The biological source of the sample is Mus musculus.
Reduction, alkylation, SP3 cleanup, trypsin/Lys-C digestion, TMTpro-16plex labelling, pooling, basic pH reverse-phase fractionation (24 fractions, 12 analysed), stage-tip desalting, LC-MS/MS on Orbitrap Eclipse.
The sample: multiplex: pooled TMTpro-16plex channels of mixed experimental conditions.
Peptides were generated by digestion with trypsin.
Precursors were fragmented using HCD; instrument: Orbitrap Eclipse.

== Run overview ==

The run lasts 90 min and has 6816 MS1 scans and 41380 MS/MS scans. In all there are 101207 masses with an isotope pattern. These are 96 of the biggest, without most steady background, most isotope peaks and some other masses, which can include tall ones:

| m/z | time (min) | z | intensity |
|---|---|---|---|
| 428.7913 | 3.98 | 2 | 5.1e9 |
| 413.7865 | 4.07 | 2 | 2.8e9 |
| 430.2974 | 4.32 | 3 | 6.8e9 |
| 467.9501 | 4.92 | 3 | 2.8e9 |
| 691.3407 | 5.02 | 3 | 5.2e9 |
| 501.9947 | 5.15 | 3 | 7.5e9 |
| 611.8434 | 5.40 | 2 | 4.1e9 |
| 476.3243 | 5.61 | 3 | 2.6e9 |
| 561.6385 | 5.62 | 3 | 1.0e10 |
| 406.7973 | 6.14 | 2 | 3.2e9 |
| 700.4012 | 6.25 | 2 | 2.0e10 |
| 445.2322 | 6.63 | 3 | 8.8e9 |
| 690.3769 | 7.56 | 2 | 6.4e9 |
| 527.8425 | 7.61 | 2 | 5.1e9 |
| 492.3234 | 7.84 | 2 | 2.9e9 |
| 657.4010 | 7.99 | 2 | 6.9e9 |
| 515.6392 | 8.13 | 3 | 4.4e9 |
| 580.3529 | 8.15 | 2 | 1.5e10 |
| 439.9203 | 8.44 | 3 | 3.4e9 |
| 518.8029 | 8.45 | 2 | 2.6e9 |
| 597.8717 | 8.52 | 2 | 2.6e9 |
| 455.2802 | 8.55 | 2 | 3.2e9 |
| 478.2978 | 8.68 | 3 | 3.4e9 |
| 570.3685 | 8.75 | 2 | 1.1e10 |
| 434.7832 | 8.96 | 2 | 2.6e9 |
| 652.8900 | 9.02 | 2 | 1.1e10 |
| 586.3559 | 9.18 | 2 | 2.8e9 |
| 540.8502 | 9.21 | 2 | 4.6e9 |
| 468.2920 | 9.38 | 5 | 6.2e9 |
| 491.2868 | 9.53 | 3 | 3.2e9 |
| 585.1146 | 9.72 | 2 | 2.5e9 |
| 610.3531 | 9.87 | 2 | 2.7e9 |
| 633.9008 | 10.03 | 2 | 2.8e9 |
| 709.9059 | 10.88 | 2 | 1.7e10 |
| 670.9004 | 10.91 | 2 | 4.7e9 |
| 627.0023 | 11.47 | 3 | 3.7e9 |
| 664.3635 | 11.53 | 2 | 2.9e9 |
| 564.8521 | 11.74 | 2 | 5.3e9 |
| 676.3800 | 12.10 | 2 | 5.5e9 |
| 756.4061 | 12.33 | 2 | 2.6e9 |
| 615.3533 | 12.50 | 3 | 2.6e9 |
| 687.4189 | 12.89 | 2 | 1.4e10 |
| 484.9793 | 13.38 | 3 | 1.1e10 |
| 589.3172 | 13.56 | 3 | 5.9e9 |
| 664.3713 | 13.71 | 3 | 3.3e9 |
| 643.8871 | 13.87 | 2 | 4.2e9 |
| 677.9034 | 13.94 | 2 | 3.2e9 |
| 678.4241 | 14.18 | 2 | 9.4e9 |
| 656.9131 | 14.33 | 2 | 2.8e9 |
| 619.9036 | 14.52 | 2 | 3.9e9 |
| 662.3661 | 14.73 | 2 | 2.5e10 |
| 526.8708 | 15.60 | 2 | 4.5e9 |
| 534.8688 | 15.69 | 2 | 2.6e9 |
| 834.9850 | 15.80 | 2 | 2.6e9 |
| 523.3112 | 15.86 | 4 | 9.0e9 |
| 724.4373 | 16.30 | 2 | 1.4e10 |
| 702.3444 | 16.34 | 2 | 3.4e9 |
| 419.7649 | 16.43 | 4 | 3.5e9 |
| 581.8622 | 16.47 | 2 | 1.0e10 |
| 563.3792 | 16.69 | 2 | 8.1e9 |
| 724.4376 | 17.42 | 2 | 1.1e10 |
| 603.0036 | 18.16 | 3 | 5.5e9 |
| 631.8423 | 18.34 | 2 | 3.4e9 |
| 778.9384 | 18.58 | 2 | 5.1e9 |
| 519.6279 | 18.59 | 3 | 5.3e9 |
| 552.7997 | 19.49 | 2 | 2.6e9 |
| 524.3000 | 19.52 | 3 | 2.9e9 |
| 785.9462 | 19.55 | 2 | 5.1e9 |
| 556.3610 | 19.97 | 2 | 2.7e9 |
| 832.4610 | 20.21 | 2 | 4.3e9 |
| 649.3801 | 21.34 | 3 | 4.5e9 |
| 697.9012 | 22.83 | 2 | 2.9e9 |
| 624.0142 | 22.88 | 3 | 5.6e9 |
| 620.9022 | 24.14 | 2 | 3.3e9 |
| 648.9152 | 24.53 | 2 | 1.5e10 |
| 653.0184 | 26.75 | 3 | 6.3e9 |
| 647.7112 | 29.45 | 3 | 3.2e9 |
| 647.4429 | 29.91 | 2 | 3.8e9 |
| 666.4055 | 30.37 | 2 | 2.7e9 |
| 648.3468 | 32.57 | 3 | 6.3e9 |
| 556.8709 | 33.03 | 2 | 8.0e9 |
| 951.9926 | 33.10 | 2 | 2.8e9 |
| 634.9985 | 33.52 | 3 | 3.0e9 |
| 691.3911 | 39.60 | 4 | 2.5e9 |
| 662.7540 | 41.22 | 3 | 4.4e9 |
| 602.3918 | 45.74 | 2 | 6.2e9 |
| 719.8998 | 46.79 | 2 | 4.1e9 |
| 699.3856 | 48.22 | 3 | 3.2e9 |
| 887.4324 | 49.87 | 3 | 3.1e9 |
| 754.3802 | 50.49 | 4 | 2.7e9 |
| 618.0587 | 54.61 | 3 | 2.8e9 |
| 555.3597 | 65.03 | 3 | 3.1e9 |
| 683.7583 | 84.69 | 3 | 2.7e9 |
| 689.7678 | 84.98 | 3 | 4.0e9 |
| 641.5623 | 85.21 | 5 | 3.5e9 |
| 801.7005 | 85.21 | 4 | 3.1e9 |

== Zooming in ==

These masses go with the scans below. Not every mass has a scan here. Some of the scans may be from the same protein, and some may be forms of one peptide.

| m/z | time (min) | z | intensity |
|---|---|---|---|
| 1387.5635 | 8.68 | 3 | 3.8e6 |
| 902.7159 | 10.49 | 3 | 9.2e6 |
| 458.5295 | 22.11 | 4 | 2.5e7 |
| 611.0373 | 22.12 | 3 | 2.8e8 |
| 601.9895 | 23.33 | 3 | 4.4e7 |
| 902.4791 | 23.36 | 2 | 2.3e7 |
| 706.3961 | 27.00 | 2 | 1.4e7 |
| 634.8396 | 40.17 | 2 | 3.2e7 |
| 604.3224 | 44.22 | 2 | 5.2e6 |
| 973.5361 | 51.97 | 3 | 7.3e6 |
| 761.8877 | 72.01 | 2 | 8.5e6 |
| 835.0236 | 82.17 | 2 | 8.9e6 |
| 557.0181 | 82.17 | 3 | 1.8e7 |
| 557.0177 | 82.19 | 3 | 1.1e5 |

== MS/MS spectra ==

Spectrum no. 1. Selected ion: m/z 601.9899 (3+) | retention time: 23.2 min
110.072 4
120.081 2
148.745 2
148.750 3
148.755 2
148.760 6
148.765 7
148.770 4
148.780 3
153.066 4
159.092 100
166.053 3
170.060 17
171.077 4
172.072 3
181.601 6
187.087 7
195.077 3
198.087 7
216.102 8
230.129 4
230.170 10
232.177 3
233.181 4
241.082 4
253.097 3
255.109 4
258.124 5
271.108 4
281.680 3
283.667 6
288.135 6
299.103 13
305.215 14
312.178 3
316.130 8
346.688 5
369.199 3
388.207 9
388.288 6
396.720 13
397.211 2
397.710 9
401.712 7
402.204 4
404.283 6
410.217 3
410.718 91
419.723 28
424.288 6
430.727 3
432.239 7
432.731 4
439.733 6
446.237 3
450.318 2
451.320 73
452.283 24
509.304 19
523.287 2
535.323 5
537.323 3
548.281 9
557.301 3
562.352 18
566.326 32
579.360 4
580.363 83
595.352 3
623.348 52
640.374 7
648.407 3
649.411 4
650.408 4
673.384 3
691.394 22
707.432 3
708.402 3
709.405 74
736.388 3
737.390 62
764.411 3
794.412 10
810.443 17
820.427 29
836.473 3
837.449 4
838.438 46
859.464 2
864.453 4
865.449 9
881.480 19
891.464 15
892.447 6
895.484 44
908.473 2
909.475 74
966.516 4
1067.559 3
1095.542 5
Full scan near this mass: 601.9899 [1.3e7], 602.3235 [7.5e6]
Candidates, best first:
1. (tmtpro)-FGGGNTAWEEK(tmtpro) (prob. 0.99)
From: Protein disulfide isomerase Creld2 (Creld2, Q9CYA0)
Peak annotations:
m/z 120.081: imm F
m/z 159.092: imm W
m/z 172.072: GN internal
m/z 230.129: AW-CO internal
m/z 258.124: AW internal
m/z 281.680: y2-H2O^2
m/z 288.135: WE-CO internal
m/z 305.215: tag ion
m/z 316.130: WE internal
m/z 424.288: a1
m/z 439.733: y4-NH3^2
m/z 451.320: y1
m/z 452.283: b1
m/z 509.304: b2
m/z 562.352: y2-H2O
m/z 566.326: b3
m/z 580.363: y2
m/z 595.352: a4
m/z 623.348: b4
m/z 691.394: y3-H2O
m/z 709.405: y3
m/z 737.390: b5
m/z 810.443: a6
m/z 820.427: b6-H2O
m/z 838.438: b6
m/z 881.480: a7
m/z 891.464: b7-H2O
m/z 892.447: b7-NH3
m/z 895.484: y4
m/z 909.475: b7
m/z 966.516: y5

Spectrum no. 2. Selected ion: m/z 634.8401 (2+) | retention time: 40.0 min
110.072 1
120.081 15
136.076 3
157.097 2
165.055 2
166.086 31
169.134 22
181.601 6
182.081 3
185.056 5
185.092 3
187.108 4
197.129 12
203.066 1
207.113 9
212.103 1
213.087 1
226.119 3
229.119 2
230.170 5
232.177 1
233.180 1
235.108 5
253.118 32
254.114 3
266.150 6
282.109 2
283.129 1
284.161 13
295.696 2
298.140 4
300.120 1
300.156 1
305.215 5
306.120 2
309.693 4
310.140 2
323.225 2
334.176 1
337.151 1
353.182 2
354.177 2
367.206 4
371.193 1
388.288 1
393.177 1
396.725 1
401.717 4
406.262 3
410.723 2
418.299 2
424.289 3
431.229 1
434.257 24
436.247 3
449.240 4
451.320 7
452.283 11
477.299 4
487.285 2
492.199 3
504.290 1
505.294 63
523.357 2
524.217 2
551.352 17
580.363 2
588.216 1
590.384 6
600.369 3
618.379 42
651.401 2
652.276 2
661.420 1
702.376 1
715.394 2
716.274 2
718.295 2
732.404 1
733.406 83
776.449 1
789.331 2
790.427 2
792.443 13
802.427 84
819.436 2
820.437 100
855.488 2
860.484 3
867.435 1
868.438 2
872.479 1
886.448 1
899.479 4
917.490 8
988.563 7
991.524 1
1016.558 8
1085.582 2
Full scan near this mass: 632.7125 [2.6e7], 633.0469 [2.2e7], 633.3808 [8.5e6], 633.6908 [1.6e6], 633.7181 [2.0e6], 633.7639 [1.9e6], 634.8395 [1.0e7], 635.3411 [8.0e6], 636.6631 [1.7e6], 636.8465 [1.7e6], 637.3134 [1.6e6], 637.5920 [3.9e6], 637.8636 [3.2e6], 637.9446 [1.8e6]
Candidates, best first:
1. (tmtpro)-EAIDSPVSF (prob. 0.99)
From: Regulator of nonsense transcripts 1 (Upf1, Q9EPU0)
Peak annotations:
m/z 120.081: imm F
m/z 157.097: SP-CO internal
m/z 166.086: y1
m/z 169.134: PV-CO internal
m/z 185.056: DS-H2O internal
m/z 185.092: SP internal
m/z 187.108: VS internal
m/z 197.129: PV internal
m/z 203.066: DS internal
m/z 229.119: ID internal
m/z 235.108: y2-H2O
m/z 253.118: y2
m/z 266.150: SPV-H2O internal
m/z 282.109: DSP-H2O internal
m/z 284.161: SPV internal
m/z 300.120: DSP internal
m/z 300.156: AID internal
m/z 305.215: tag ion
m/z 334.176: y3-H2O
m/z 371.193: SPVS internal
m/z 406.262: a1
m/z 431.229: y4-H2O
m/z 434.257: b1
m/z 449.240: y4
m/z 477.299: a2
m/z 487.285: b2-H2O
m/z 505.294: b2
m/z 590.384: a3
m/z 600.369: b3-H2O
m/z 618.379: b3
m/z 715.394: b4-H2O
m/z 733.406: b4
m/z 792.443: a5
m/z 802.427: b5-H2O
m/z 820.437: b5
m/z 899.479: b6-H2O
m/z 917.490: b6
m/z 988.563: a7
m/z 1016.558: b7
m/z 1085.582: b8-H2O

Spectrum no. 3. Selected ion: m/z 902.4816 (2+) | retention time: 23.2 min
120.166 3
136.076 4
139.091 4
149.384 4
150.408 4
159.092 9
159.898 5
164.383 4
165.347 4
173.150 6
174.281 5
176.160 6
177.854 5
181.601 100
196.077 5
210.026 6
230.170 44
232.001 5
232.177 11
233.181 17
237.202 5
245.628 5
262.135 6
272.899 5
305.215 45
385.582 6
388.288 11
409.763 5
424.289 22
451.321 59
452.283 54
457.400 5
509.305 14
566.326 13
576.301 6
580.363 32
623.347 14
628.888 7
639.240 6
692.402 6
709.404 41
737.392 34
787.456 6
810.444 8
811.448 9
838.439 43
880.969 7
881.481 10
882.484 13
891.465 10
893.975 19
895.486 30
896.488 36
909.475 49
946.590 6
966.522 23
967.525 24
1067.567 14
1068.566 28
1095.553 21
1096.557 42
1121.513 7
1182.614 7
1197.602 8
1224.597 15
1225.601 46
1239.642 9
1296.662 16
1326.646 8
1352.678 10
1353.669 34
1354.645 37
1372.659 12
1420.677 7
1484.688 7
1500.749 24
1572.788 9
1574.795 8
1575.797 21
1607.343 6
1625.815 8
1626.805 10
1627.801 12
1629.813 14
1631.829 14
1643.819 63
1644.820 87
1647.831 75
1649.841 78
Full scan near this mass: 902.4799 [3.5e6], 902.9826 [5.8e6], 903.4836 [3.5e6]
Same neutral mass as scan 1, in a different charge state and at about the same time. The peaks in common include that scan's b5, b6, b7, y1, y2, y3, y4 and y5.
Candidates, best first:
1. (tmtpro)-FGGGNTAWEEK(tmtpro) (prob. 0.99)
From: Protein disulfide isomerase Creld2 (Creld2, Q9CYA0)
Peak annotations:
m/z 159.092: imm W
m/z 305.215: tag ion
m/z 424.289: a1
m/z 451.321: y1
m/z 452.283: b1
m/z 509.305: b2
m/z 566.326: b3
m/z 580.363: y2
m/z 623.347: b4
m/z 709.404: y3
m/z 737.392: b5
m/z 810.444: a6
m/z 838.439: b6
m/z 881.481: a7
m/z 891.465: b7-H2O
m/z 893.975: p-NH3^2
m/z 895.486: y4
m/z 909.475: b7
m/z 966.522: y5
m/z 967.525: y5 M+1
m/z 1067.567: y6
m/z 1095.553: b8
m/z 1224.597: b9
m/z 1352.678: y10

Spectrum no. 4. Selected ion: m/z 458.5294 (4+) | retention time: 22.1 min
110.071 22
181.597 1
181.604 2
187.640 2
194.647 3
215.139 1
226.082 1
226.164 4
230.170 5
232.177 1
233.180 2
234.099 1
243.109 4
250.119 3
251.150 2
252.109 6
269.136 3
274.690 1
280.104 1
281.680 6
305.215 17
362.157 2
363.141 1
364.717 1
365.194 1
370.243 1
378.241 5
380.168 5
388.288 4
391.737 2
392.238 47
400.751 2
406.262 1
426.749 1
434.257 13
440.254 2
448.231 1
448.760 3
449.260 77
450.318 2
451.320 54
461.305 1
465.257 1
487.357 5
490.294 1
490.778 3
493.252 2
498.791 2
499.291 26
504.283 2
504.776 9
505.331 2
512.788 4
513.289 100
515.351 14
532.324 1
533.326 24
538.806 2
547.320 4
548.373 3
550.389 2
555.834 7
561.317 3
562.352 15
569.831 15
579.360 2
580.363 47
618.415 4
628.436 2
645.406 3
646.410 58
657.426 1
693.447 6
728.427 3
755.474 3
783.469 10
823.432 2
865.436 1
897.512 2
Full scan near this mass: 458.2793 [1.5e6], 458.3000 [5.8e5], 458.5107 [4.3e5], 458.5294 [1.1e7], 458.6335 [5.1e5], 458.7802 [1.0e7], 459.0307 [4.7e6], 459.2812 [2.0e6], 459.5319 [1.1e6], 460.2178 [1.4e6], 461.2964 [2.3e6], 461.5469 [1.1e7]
Candidates, best first:
1. (tmtpro)-EVIHNQLLEK(tmtpro) (prob. 0.99)
From: Prefoldin subunit 1 (Pfdn1, Q9CWM4)
Peak annotations:
m/z 110.071: imm H
m/z 226.164: y1^2
m/z 243.109: NQ internal
m/z 251.150: IH internal
m/z 252.109: HN internal
m/z 281.680: y2-H2O^2
m/z 305.215: tag ion
m/z 365.194: IHN internal
m/z 380.168: HNQ internal
m/z 392.238: b4^2
m/z 406.262: a1
m/z 434.257: b1
m/z 440.254: b5-H2O^2
m/z 449.260: b5^2
m/z 451.320: y1
m/z 493.252: IHNQ internal
m/z 504.283: b6-H2O^2
m/z 504.776: b6-NH3^2
m/z 505.331: a2
m/z 513.289: b6^2
m/z 533.326: b2
m/z 561.317: b7-NH3^2
m/z 562.352: y2-H2O
m/z 569.831: b7^2
m/z 580.363: y2
m/z 618.415: a3
m/z 646.410: b3
m/z 693.447: y3
m/z 755.474: a4
m/z 783.469: b4
m/z 897.512: b5

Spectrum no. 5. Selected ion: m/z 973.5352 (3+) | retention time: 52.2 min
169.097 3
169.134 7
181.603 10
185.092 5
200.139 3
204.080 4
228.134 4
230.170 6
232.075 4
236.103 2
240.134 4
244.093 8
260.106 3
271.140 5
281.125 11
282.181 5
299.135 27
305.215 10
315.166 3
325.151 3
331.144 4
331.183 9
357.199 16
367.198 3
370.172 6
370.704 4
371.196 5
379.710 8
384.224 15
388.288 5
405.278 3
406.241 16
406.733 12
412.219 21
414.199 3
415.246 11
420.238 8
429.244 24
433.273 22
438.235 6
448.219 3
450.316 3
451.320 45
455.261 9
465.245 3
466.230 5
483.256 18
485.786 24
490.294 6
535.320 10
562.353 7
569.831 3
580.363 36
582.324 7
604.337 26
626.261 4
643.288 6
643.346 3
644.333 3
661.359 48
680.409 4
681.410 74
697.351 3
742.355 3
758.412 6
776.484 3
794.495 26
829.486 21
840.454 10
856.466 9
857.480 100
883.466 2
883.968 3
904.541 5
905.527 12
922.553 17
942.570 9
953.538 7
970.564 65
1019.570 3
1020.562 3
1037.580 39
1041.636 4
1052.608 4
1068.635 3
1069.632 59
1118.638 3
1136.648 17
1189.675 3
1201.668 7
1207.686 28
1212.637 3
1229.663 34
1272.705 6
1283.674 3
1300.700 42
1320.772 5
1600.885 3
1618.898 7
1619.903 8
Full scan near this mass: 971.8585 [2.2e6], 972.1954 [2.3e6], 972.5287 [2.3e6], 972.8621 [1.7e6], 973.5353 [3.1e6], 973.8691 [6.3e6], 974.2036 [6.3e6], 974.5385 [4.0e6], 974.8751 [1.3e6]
Candidates, best first:
1. (tmtpro)-QGNGPVLVC(cam)APSNIAVDQLTEK(tmtpro) (prob. 0.99)
From: Regulator of nonsense transcripts 1 (Upf1, Q9EPU0)
Peak annotations:
m/z 169.097: AP internal
m/z 185.092: PS internal
m/z 200.139: NI-CO internal
m/z 204.080: C(cam)A-CO internal
m/z 228.134: NI internal
m/z 232.075: C(cam)A internal
m/z 244.093: DQ internal
m/z 260.106: VC(cam) internal
m/z 281.125: PSN-H2O internal
m/z 299.135: PSN internal
m/z 305.215: tag ion
m/z 315.166: SNI internal
m/z 331.144: VC(cam)A internal
m/z 370.172: APSN internal
m/z 405.278: a1
m/z 412.219: PSNI internal
m/z 414.199: AVDQ internal
m/z 433.273: b1
m/z 451.320: y1
m/z 483.256: PSNIA internal
m/z 490.294: b2
m/z 562.353: y2-H2O
m/z 580.363: y2
m/z 582.324: PSNIAV internal
m/z 604.337: b3
m/z 643.346: b4-H2O
m/z 644.333: b4-NH3
m/z 661.359: b4
m/z 681.410: y3
m/z 758.412: b5
m/z 776.484: y4-H2O
m/z 794.495: y4
m/z 829.486: a6
m/z 840.454: b6-NH3
m/z 857.480: b6
m/z 904.541: y5-H2O
m/z 905.527: y5-NH3
m/z 922.553: y5
m/z 942.570: a7
m/z 953.538: b7-NH3
m/z 970.564: b7
m/z 1019.570: y6-H2O
m/z 1020.562: y6-NH3
m/z 1037.580: y6
m/z 1041.636: a8
m/z 1052.608: b8-NH3
m/z 1069.632: b8
m/z 1118.638: y7-H2O
m/z 1136.648: y7
m/z 1189.675: y8-H2O
m/z 1201.668: a9
m/z 1207.686: y8
m/z 1212.637: b9-NH3
m/z 1229.663: b9
m/z 1272.705: a10
m/z 1283.674: b10-NH3
m/z 1300.700: b10
m/z 1320.772: y9
m/z 1600.885: y12-H2O
m/z 1618.898: y12
m/z 1619.903: y12 M+1

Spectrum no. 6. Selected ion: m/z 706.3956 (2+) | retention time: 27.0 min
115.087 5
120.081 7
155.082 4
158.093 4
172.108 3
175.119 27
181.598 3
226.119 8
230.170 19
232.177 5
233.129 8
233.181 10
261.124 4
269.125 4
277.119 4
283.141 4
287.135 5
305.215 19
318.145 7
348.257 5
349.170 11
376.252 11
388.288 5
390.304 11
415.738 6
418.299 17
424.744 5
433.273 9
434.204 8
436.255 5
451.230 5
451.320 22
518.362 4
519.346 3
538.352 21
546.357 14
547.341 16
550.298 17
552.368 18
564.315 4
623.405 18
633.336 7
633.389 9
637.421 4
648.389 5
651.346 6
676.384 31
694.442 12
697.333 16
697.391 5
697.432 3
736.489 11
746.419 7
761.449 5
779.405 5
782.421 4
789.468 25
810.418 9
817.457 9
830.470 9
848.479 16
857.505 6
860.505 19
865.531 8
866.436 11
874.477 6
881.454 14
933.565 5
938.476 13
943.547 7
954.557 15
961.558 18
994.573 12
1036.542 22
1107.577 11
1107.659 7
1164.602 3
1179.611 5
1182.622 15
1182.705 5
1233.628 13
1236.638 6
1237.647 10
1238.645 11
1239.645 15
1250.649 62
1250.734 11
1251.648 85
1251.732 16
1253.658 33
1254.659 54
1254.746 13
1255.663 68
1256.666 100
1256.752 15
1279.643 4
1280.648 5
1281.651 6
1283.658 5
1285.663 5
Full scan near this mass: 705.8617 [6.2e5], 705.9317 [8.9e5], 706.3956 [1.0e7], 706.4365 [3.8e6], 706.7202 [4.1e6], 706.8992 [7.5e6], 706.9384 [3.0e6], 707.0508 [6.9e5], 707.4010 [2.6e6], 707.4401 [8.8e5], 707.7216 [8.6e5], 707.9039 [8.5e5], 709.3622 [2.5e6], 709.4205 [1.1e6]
Candidates, best first:
1. (tmtpro)-AGLSQSLFER (prob. 0.99)
From: Regulator of nonsense transcripts 1 (Upf1, Q9EPU0)
Peak annotations:
m/z 120.081: imm F
m/z 158.093: y1-NH3
m/z 175.119: y1
m/z 287.135: y2-NH3
m/z 305.215: tag ion
m/z 348.257: a1
m/z 376.252: b1
m/z 433.273: b2
m/z 434.204: y3-NH3
m/z 451.230: y3
m/z 518.362: a3
m/z 546.357: b3
m/z 564.315: y4
m/z 633.336: y5-H2O
m/z 633.389: b4
m/z 651.346: y5
m/z 697.391: p-H2O^2
m/z 761.449: b5
m/z 779.405: y6
m/z 830.470: b6-H2O
m/z 848.479: b6
m/z 866.436: y7
m/z 933.565: a7
m/z 943.547: b7-H2O
m/z 961.558: b7
m/z 1036.542: y9
Looks chimeric with: (tmtpro)-MNM(ox)LAGPQPYGVSK(tmtpro) (3+), giving y1 451.320, y2 538.352, b2 550.298, y3 637.421, y4 694.442, b3 697.333, b4 810.418, y5 857.505, b5 881.454, b6 938.476, y6 954.557

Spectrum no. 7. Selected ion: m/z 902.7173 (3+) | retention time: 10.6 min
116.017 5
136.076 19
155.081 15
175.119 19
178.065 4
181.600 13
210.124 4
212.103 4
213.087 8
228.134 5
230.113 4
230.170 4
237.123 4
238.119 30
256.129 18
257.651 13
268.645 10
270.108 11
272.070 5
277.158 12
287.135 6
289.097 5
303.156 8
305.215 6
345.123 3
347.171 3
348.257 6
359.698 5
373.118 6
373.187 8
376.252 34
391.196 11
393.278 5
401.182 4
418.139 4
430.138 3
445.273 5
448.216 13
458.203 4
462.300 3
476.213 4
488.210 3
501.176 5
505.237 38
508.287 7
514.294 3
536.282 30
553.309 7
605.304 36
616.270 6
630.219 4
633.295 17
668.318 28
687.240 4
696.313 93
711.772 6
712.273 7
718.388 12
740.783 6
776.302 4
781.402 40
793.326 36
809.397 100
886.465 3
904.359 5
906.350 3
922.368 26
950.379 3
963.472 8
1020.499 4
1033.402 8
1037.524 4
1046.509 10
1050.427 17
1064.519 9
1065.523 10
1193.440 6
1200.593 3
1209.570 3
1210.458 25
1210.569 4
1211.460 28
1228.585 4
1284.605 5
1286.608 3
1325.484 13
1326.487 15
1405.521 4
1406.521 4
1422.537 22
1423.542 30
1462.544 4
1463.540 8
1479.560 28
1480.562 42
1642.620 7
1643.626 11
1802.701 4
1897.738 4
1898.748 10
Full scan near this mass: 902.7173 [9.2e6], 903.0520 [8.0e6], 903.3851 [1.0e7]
Candidates, best first:
1. (tmtpro)-AC(cam)C(cam)LPGTYGPDC(cam)QEC(cam)QGGSER (prob. 0.99)
From: Protein disulfide isomerase Creld2 (Creld2, Q9CYA0)
Peak annotations:
m/z 136.076: imm Y
m/z 155.081: PG internal
m/z 175.119: y1
m/z 213.087: PD internal
m/z 238.119: PGT-H2O internal
m/z 256.129: PGT internal
m/z 270.108: GPD internal
m/z 287.135: y2-NH3
m/z 289.097: C(cam)Q internal
m/z 305.215: tag ion
m/z 348.257: a1
m/z 373.118: PDC(cam) internal
m/z 373.187: y3-H2O
m/z 376.252: b1
m/z 391.196: y3
m/z 418.139: C(cam)QE internal
m/z 430.138: GPDC(cam) internal
m/z 448.216: y4
m/z 476.213: PGTYG internal
m/z 488.210: y5-NH3
m/z 501.176: PDC(cam)Q internal
m/z 505.237: y5
m/z 508.287: a2
m/z 536.282: b2
m/z 616.270: y6-NH3
m/z 630.219: PDC(cam)QE internal
m/z 633.295: y6
m/z 668.318: a3
m/z 696.313: b3
m/z 711.772: y12^2
m/z 712.273: y12^2 M+1
m/z 776.302: y7-NH3
m/z 781.402: a4
m/z 793.326: y7
m/z 809.397: b4
m/z 904.359: y8-H2O
m/z 922.368: y8
m/z 963.472: b6
m/z 1033.402: y9-NH3
m/z 1046.509: b7-H2O
m/z 1050.427: y9
m/z 1064.519: b7
m/z 1065.523: b7 M+1
m/z 1193.440: y10-NH3
m/z 1209.570: b8-H2O
m/z 1210.458: y10
m/z 1210.569: b8-H2O M+1
m/z 1211.460: y10 M+1
m/z 1284.605: b9
m/z 1325.484: y11
m/z 1326.487: y11 M+1
m/z 1405.521: y12-NH3
m/z 1406.521: y12-NH3 M+1
m/z 1422.537: y12
m/z 1423.542: y12 M+1
m/z 1462.544: y13-NH3
m/z 1479.560: y13
m/z 1480.562: y13 M+1
m/z 1642.620: y14
m/z 1643.626: y14 M+1
m/z 1897.738: y17

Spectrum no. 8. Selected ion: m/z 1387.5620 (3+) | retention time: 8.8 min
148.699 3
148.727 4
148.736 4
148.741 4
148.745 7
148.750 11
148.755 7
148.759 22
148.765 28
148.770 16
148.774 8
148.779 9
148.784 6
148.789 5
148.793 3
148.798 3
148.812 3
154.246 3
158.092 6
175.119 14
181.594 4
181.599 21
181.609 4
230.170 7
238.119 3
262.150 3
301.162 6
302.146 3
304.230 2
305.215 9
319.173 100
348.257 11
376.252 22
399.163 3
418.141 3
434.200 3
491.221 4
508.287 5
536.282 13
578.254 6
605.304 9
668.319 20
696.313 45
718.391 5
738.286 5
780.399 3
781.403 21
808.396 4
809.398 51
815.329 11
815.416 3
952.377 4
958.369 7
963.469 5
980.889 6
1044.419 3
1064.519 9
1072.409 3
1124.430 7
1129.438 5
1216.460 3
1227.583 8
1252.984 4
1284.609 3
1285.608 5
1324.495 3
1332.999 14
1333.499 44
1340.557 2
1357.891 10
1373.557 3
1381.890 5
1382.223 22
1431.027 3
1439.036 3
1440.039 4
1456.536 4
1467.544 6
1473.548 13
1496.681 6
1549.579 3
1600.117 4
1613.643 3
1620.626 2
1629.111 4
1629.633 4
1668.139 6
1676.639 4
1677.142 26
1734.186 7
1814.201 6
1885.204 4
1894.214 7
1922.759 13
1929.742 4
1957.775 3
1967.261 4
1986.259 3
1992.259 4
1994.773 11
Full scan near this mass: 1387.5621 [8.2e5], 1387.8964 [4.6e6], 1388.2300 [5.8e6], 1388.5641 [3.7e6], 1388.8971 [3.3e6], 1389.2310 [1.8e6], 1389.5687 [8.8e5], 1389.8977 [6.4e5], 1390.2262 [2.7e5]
Against scan 7, this peptide measures about 1454.53 Da heavier. Shared peaks include scan 7's b1, b2, b3, b4, b6, b7, b9 and y1. Shifted by that mass, divided by the ion's charge: scan 7's y12^2 to 1439.036 (y26^2 here).
Candidates, best first:
1. (tmtpro)-AC(cam)C(cam)LPGTYGPDC(cam)QEC(cam)QGGSERPC(cam)SGNGYC(cam)SGDGSR (prob. 0.99)
From: Protein disulfide isomerase Creld2 (Creld2, Q9CYA0)
Peak annotations:
m/z 158.092: y1-NH3
m/z 175.119: y1
m/z 262.150: y2
m/z 301.162: y3-H2O
m/z 302.146: y3-NH3
m/z 305.215: tag ion
m/z 319.173: y3
m/z 348.257: a1
m/z 376.252: b1
m/z 418.141: C(cam)QE internal
m/z 434.200: y4
m/z 491.221: y5
m/z 508.287: a2
m/z 536.282: b2
m/z 578.254: y6
m/z 668.319: a3
m/z 696.313: b3
m/z 738.286: y7
m/z 781.403: a4
m/z 809.398: b4
m/z 815.329: y15^2
m/z 958.369: y9
m/z 963.469: b6
m/z 1044.419: y20^2
m/z 1064.519: b7
m/z 1072.409: y10
m/z 1124.430: y21^2
m/z 1129.438: y11
m/z 1216.460: y12
m/z 1227.583: b8
m/z 1252.984: y23^2
m/z 1284.609: b9
m/z 1285.608: b9 M+1
m/z 1324.495: y24-NH3^2
m/z 1332.999: y24^2
m/z 1333.499: y24^2 M+1
m/z 1381.890: p-NH3^3
m/z 1382.223: p-NH3^3 M+1
m/z 1439.036: y26^2
m/z 1467.544: y27^2
m/z 1473.548: y14
m/z 1496.681: b11
m/z 1668.139: y31-NH3^2
m/z 1676.639: y31^2

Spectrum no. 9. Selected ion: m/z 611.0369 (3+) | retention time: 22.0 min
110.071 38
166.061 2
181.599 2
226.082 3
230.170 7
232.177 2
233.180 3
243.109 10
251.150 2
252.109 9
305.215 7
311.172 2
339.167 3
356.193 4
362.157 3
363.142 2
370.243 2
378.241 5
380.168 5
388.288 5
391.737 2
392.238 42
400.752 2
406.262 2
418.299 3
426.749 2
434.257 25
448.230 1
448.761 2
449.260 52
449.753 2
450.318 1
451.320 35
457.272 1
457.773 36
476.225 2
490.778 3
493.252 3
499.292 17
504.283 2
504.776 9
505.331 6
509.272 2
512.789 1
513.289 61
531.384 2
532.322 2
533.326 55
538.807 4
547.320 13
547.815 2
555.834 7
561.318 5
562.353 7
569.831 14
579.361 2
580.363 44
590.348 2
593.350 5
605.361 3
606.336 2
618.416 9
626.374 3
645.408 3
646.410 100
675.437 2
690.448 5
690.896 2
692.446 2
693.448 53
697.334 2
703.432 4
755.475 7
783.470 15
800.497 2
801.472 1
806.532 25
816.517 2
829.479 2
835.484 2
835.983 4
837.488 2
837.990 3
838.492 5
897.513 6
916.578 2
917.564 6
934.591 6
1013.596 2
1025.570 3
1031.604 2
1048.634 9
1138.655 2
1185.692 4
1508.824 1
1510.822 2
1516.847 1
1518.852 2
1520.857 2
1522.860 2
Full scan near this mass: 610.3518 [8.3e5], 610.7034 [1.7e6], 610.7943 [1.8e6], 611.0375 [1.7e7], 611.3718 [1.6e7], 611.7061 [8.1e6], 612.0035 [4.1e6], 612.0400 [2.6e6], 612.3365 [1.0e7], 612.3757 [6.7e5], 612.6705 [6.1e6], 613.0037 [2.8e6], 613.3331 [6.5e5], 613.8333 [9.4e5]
The same neutral mass as scan 4, at another charge and at about the same time. Recurring here: that scan's b4^2, b5, b5^2, b6^2, b7^2, y1, y2 and y3.
Candidates, best first:
1. (tmtpro)-EVIHNQLLEK(tmtpro) (prob. 0.99)
From: Prefoldin subunit 1 (Pfdn1, Q9CWM4)
Peak annotations:
m/z 110.071: imm H
m/z 243.109: NQ internal
m/z 251.150: IH internal
m/z 252.109: HN internal
m/z 305.215: tag ion
m/z 356.193: NQL internal
m/z 380.168: HNQ internal
m/z 392.238: b4^2
m/z 406.262: a1
m/z 434.257: b1
m/z 449.260: b5^2
m/z 451.320: y1
m/z 493.252: IHNQ internal
m/z 504.283: b6-H2O^2
m/z 504.776: b6-NH3^2
m/z 505.331: a2
m/z 513.289: b6^2
m/z 533.326: b2
m/z 561.318: b7-NH3^2
m/z 562.353: y2-H2O
m/z 569.831: b7^2
m/z 580.363: y2
m/z 593.350: y7^2
m/z 605.361: p-NH3^3
m/z 618.416: a3
m/z 626.374: b8^2
m/z 646.410: b3
m/z 675.437: y3-H2O
m/z 690.896: b9^2
m/z 693.448: y3
m/z 755.475: a4
m/z 783.470: b4
m/z 806.532: y4
m/z 897.513: b5
m/z 916.578: y5-H2O
m/z 917.564: y5-NH3
m/z 934.591: y5
m/z 1025.570: b6
m/z 1031.604: y6-NH3
m/z 1048.634: y6
m/z 1138.655: b7
m/z 1185.692: y7

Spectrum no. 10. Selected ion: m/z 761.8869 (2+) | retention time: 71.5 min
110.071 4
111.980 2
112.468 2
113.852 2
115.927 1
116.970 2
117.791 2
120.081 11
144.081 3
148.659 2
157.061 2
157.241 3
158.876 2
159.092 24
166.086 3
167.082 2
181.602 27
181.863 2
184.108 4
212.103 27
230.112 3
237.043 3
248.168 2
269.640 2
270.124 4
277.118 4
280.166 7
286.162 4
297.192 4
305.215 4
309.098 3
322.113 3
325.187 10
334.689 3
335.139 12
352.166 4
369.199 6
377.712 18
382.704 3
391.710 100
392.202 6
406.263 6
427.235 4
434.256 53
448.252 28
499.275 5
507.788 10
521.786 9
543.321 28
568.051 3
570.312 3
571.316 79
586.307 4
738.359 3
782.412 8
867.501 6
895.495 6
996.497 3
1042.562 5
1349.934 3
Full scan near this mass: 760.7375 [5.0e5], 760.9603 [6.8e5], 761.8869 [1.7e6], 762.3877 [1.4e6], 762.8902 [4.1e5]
Candidates, best first:
1. (tmtpro)-EHPNLFEWF (prob. 0.99)
From: Protein disulfide isomerase Creld2 (Creld2, Q9CYA0)
Peak annotations:
m/z 110.071: imm H
m/z 120.081: imm F
m/z 159.092: imm W
m/z 166.086: y1
m/z 184.108: PN-CO internal
m/z 212.103: PN internal
m/z 277.118: FE internal
m/z 305.215: tag ion
m/z 325.187: PNL internal
m/z 352.166: y2
m/z 382.704: b4-H2O^2
m/z 391.710: b4^2
m/z 406.263: a1
m/z 434.256: b1
m/z 448.252: b5^2
m/z 521.786: b6^2
m/z 543.321: a2
m/z 571.316: b2
m/z 586.307: b7^2
m/z 782.412: b4
m/z 867.501: a5
m/z 895.495: b5
m/z 1042.562: b6

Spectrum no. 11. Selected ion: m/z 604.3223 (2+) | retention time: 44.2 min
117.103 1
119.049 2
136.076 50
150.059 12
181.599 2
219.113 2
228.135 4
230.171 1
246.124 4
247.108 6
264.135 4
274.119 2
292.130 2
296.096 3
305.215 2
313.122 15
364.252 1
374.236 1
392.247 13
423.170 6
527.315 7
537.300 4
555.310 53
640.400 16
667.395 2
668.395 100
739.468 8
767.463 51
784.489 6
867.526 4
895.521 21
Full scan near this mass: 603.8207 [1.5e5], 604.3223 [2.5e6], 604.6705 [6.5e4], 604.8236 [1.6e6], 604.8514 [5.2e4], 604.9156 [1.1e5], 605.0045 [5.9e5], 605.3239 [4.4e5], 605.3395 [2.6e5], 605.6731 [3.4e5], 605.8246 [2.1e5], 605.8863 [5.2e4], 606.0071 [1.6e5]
Candidates, best first:
1. (tmtpro)-SYLVQYM (prob. 0.99)
From: Regulator of nonsense transcripts 1 (Upf1, Q9EPU0)
Peak annotations:
m/z 136.076: imm Y
m/z 150.059: y1
m/z 228.135: VQ internal
m/z 264.135: QY-CO internal
m/z 292.130: QY internal
m/z 305.215: tag ion
m/z 313.122: y2
m/z 364.252: a1
m/z 392.247: b1
m/z 423.170: y3-H2O
m/z 527.315: a2
m/z 537.300: b2-H2O
m/z 555.310: b2
m/z 640.400: a3
m/z 668.395: b3
m/z 739.468: a4
m/z 767.463: b4
m/z 867.526: a5
m/z 895.521: b5

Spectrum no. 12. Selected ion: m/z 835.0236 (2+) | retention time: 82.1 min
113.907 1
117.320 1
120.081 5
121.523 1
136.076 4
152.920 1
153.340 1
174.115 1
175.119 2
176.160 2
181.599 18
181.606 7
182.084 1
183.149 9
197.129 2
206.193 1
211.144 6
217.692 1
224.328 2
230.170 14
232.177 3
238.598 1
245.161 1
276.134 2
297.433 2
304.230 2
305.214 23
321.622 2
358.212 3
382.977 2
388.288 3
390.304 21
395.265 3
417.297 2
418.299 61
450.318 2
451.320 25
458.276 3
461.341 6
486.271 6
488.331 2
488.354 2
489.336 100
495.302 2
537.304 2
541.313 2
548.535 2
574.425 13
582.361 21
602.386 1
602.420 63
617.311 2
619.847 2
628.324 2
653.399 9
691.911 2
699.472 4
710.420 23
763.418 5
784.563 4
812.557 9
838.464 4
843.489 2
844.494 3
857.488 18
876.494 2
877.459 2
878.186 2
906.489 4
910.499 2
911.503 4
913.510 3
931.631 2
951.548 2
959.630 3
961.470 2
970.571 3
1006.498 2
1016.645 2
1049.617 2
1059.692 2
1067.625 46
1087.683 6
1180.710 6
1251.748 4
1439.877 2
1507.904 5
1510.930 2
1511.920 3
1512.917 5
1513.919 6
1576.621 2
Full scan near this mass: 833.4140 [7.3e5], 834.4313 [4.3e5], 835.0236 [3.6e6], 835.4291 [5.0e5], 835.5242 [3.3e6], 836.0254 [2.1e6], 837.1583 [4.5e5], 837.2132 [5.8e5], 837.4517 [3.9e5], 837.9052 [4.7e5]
Candidates, best first:
1. (tmtpro)-LALPLFGAMK(tmtpro) (prob. 0.99)
From: Solute carrier family 4 (anion exchanger), member 1, adaptor protein (Slc4a1ap, E9PX68)
Peak annotations:
m/z 120.081: imm F
m/z 183.149: LP-CO internal
m/z 211.144: LP internal
m/z 276.134: FGA internal
m/z 305.214: tag ion
m/z 358.212: PLF internal
m/z 390.304: a1
m/z 395.265: ALPL internal
m/z 418.299: b1
m/z 451.320: y1
m/z 461.341: a2
m/z 486.271: PLFGA internal
m/z 489.336: b2
m/z 574.425: a3
m/z 582.361: y2
m/z 602.420: b3
m/z 617.311: PLFGAM internal
m/z 653.399: y3
m/z 699.472: b4
m/z 710.420: y4
m/z 784.563: a5
m/z 812.557: b5
m/z 857.488: y5
m/z 931.631: a6
m/z 959.630: b6
m/z 970.571: y6
m/z 1016.645: b7
m/z 1059.692: a8
m/z 1067.625: y7
m/z 1087.683: b8
m/z 1180.710: y8
m/z 1251.748: y9

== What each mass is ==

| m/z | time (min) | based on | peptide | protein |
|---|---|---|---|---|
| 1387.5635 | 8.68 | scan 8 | (tmtpro)-AC(cam)C(cam)LPGTYGPDC(cam)QEC(cam)QGGSERPC(cam)SGNGYC(cam)SGDGSR | Creld2 |
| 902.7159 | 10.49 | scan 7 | (tmtpro)-AC(cam)C(cam)LPGTYGPDC(cam)QEC(cam)QGGSER | Creld2 |
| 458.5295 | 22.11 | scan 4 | (tmtpro)-EVIHNQLLEK(tmtpro) | Pfdn1 |
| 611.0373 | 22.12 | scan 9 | (tmtpro)-EVIHNQLLEK(tmtpro) | Pfdn1 |
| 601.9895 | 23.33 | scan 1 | (tmtpro)-FGGGNTAWEEK(tmtpro) | Creld2 |
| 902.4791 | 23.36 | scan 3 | (tmtpro)-FGGGNTAWEEK(tmtpro) | Creld2 |
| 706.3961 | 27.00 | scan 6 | (tmtpro)-AGLSQSLFER | Upf1 |
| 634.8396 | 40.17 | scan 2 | (tmtpro)-EAIDSPVSF | Upf1 |
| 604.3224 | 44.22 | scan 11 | (tmtpro)-SYLVQYM | Upf1 |
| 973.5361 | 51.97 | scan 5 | (tmtpro)-QGNGPVLVC(cam)APSNIAVDQLTEK(tmtpro) | Upf1 |
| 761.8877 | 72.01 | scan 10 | (tmtpro)-EHPNLFEWF | Creld2 |
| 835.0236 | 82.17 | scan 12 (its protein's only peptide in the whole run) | (tmtpro)-LALPLFGAMK(tmtpro) | Slc4a1ap (rests on one peptide) |
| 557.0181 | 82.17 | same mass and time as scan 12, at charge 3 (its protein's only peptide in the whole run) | (tmtpro)-LALPLFGAMK(tmtpro) | Slc4a1ap (rests on one peptide) |
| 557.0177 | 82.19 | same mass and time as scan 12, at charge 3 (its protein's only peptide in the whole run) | (tmtpro)-LALPLFGAMK(tmtpro) | Slc4a1ap (rests on one peptide) |

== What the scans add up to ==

- Scans 1, 3, 7, 8 and 10: 4 peptides of Protein disulfide isomerase Creld2 (Creld2, Q9CYA0). These scans cover residues 51-61, 109-117 and 124-158 of its 350 residues.
- Scans 2, 5, 6 and 11: 4 peptides of Regulator of nonsense transcripts 1 (Upf1, Q9EPU0). These scans cover residues 518-539, 556-564, 684-693 and 807-813 of its 1124 residues.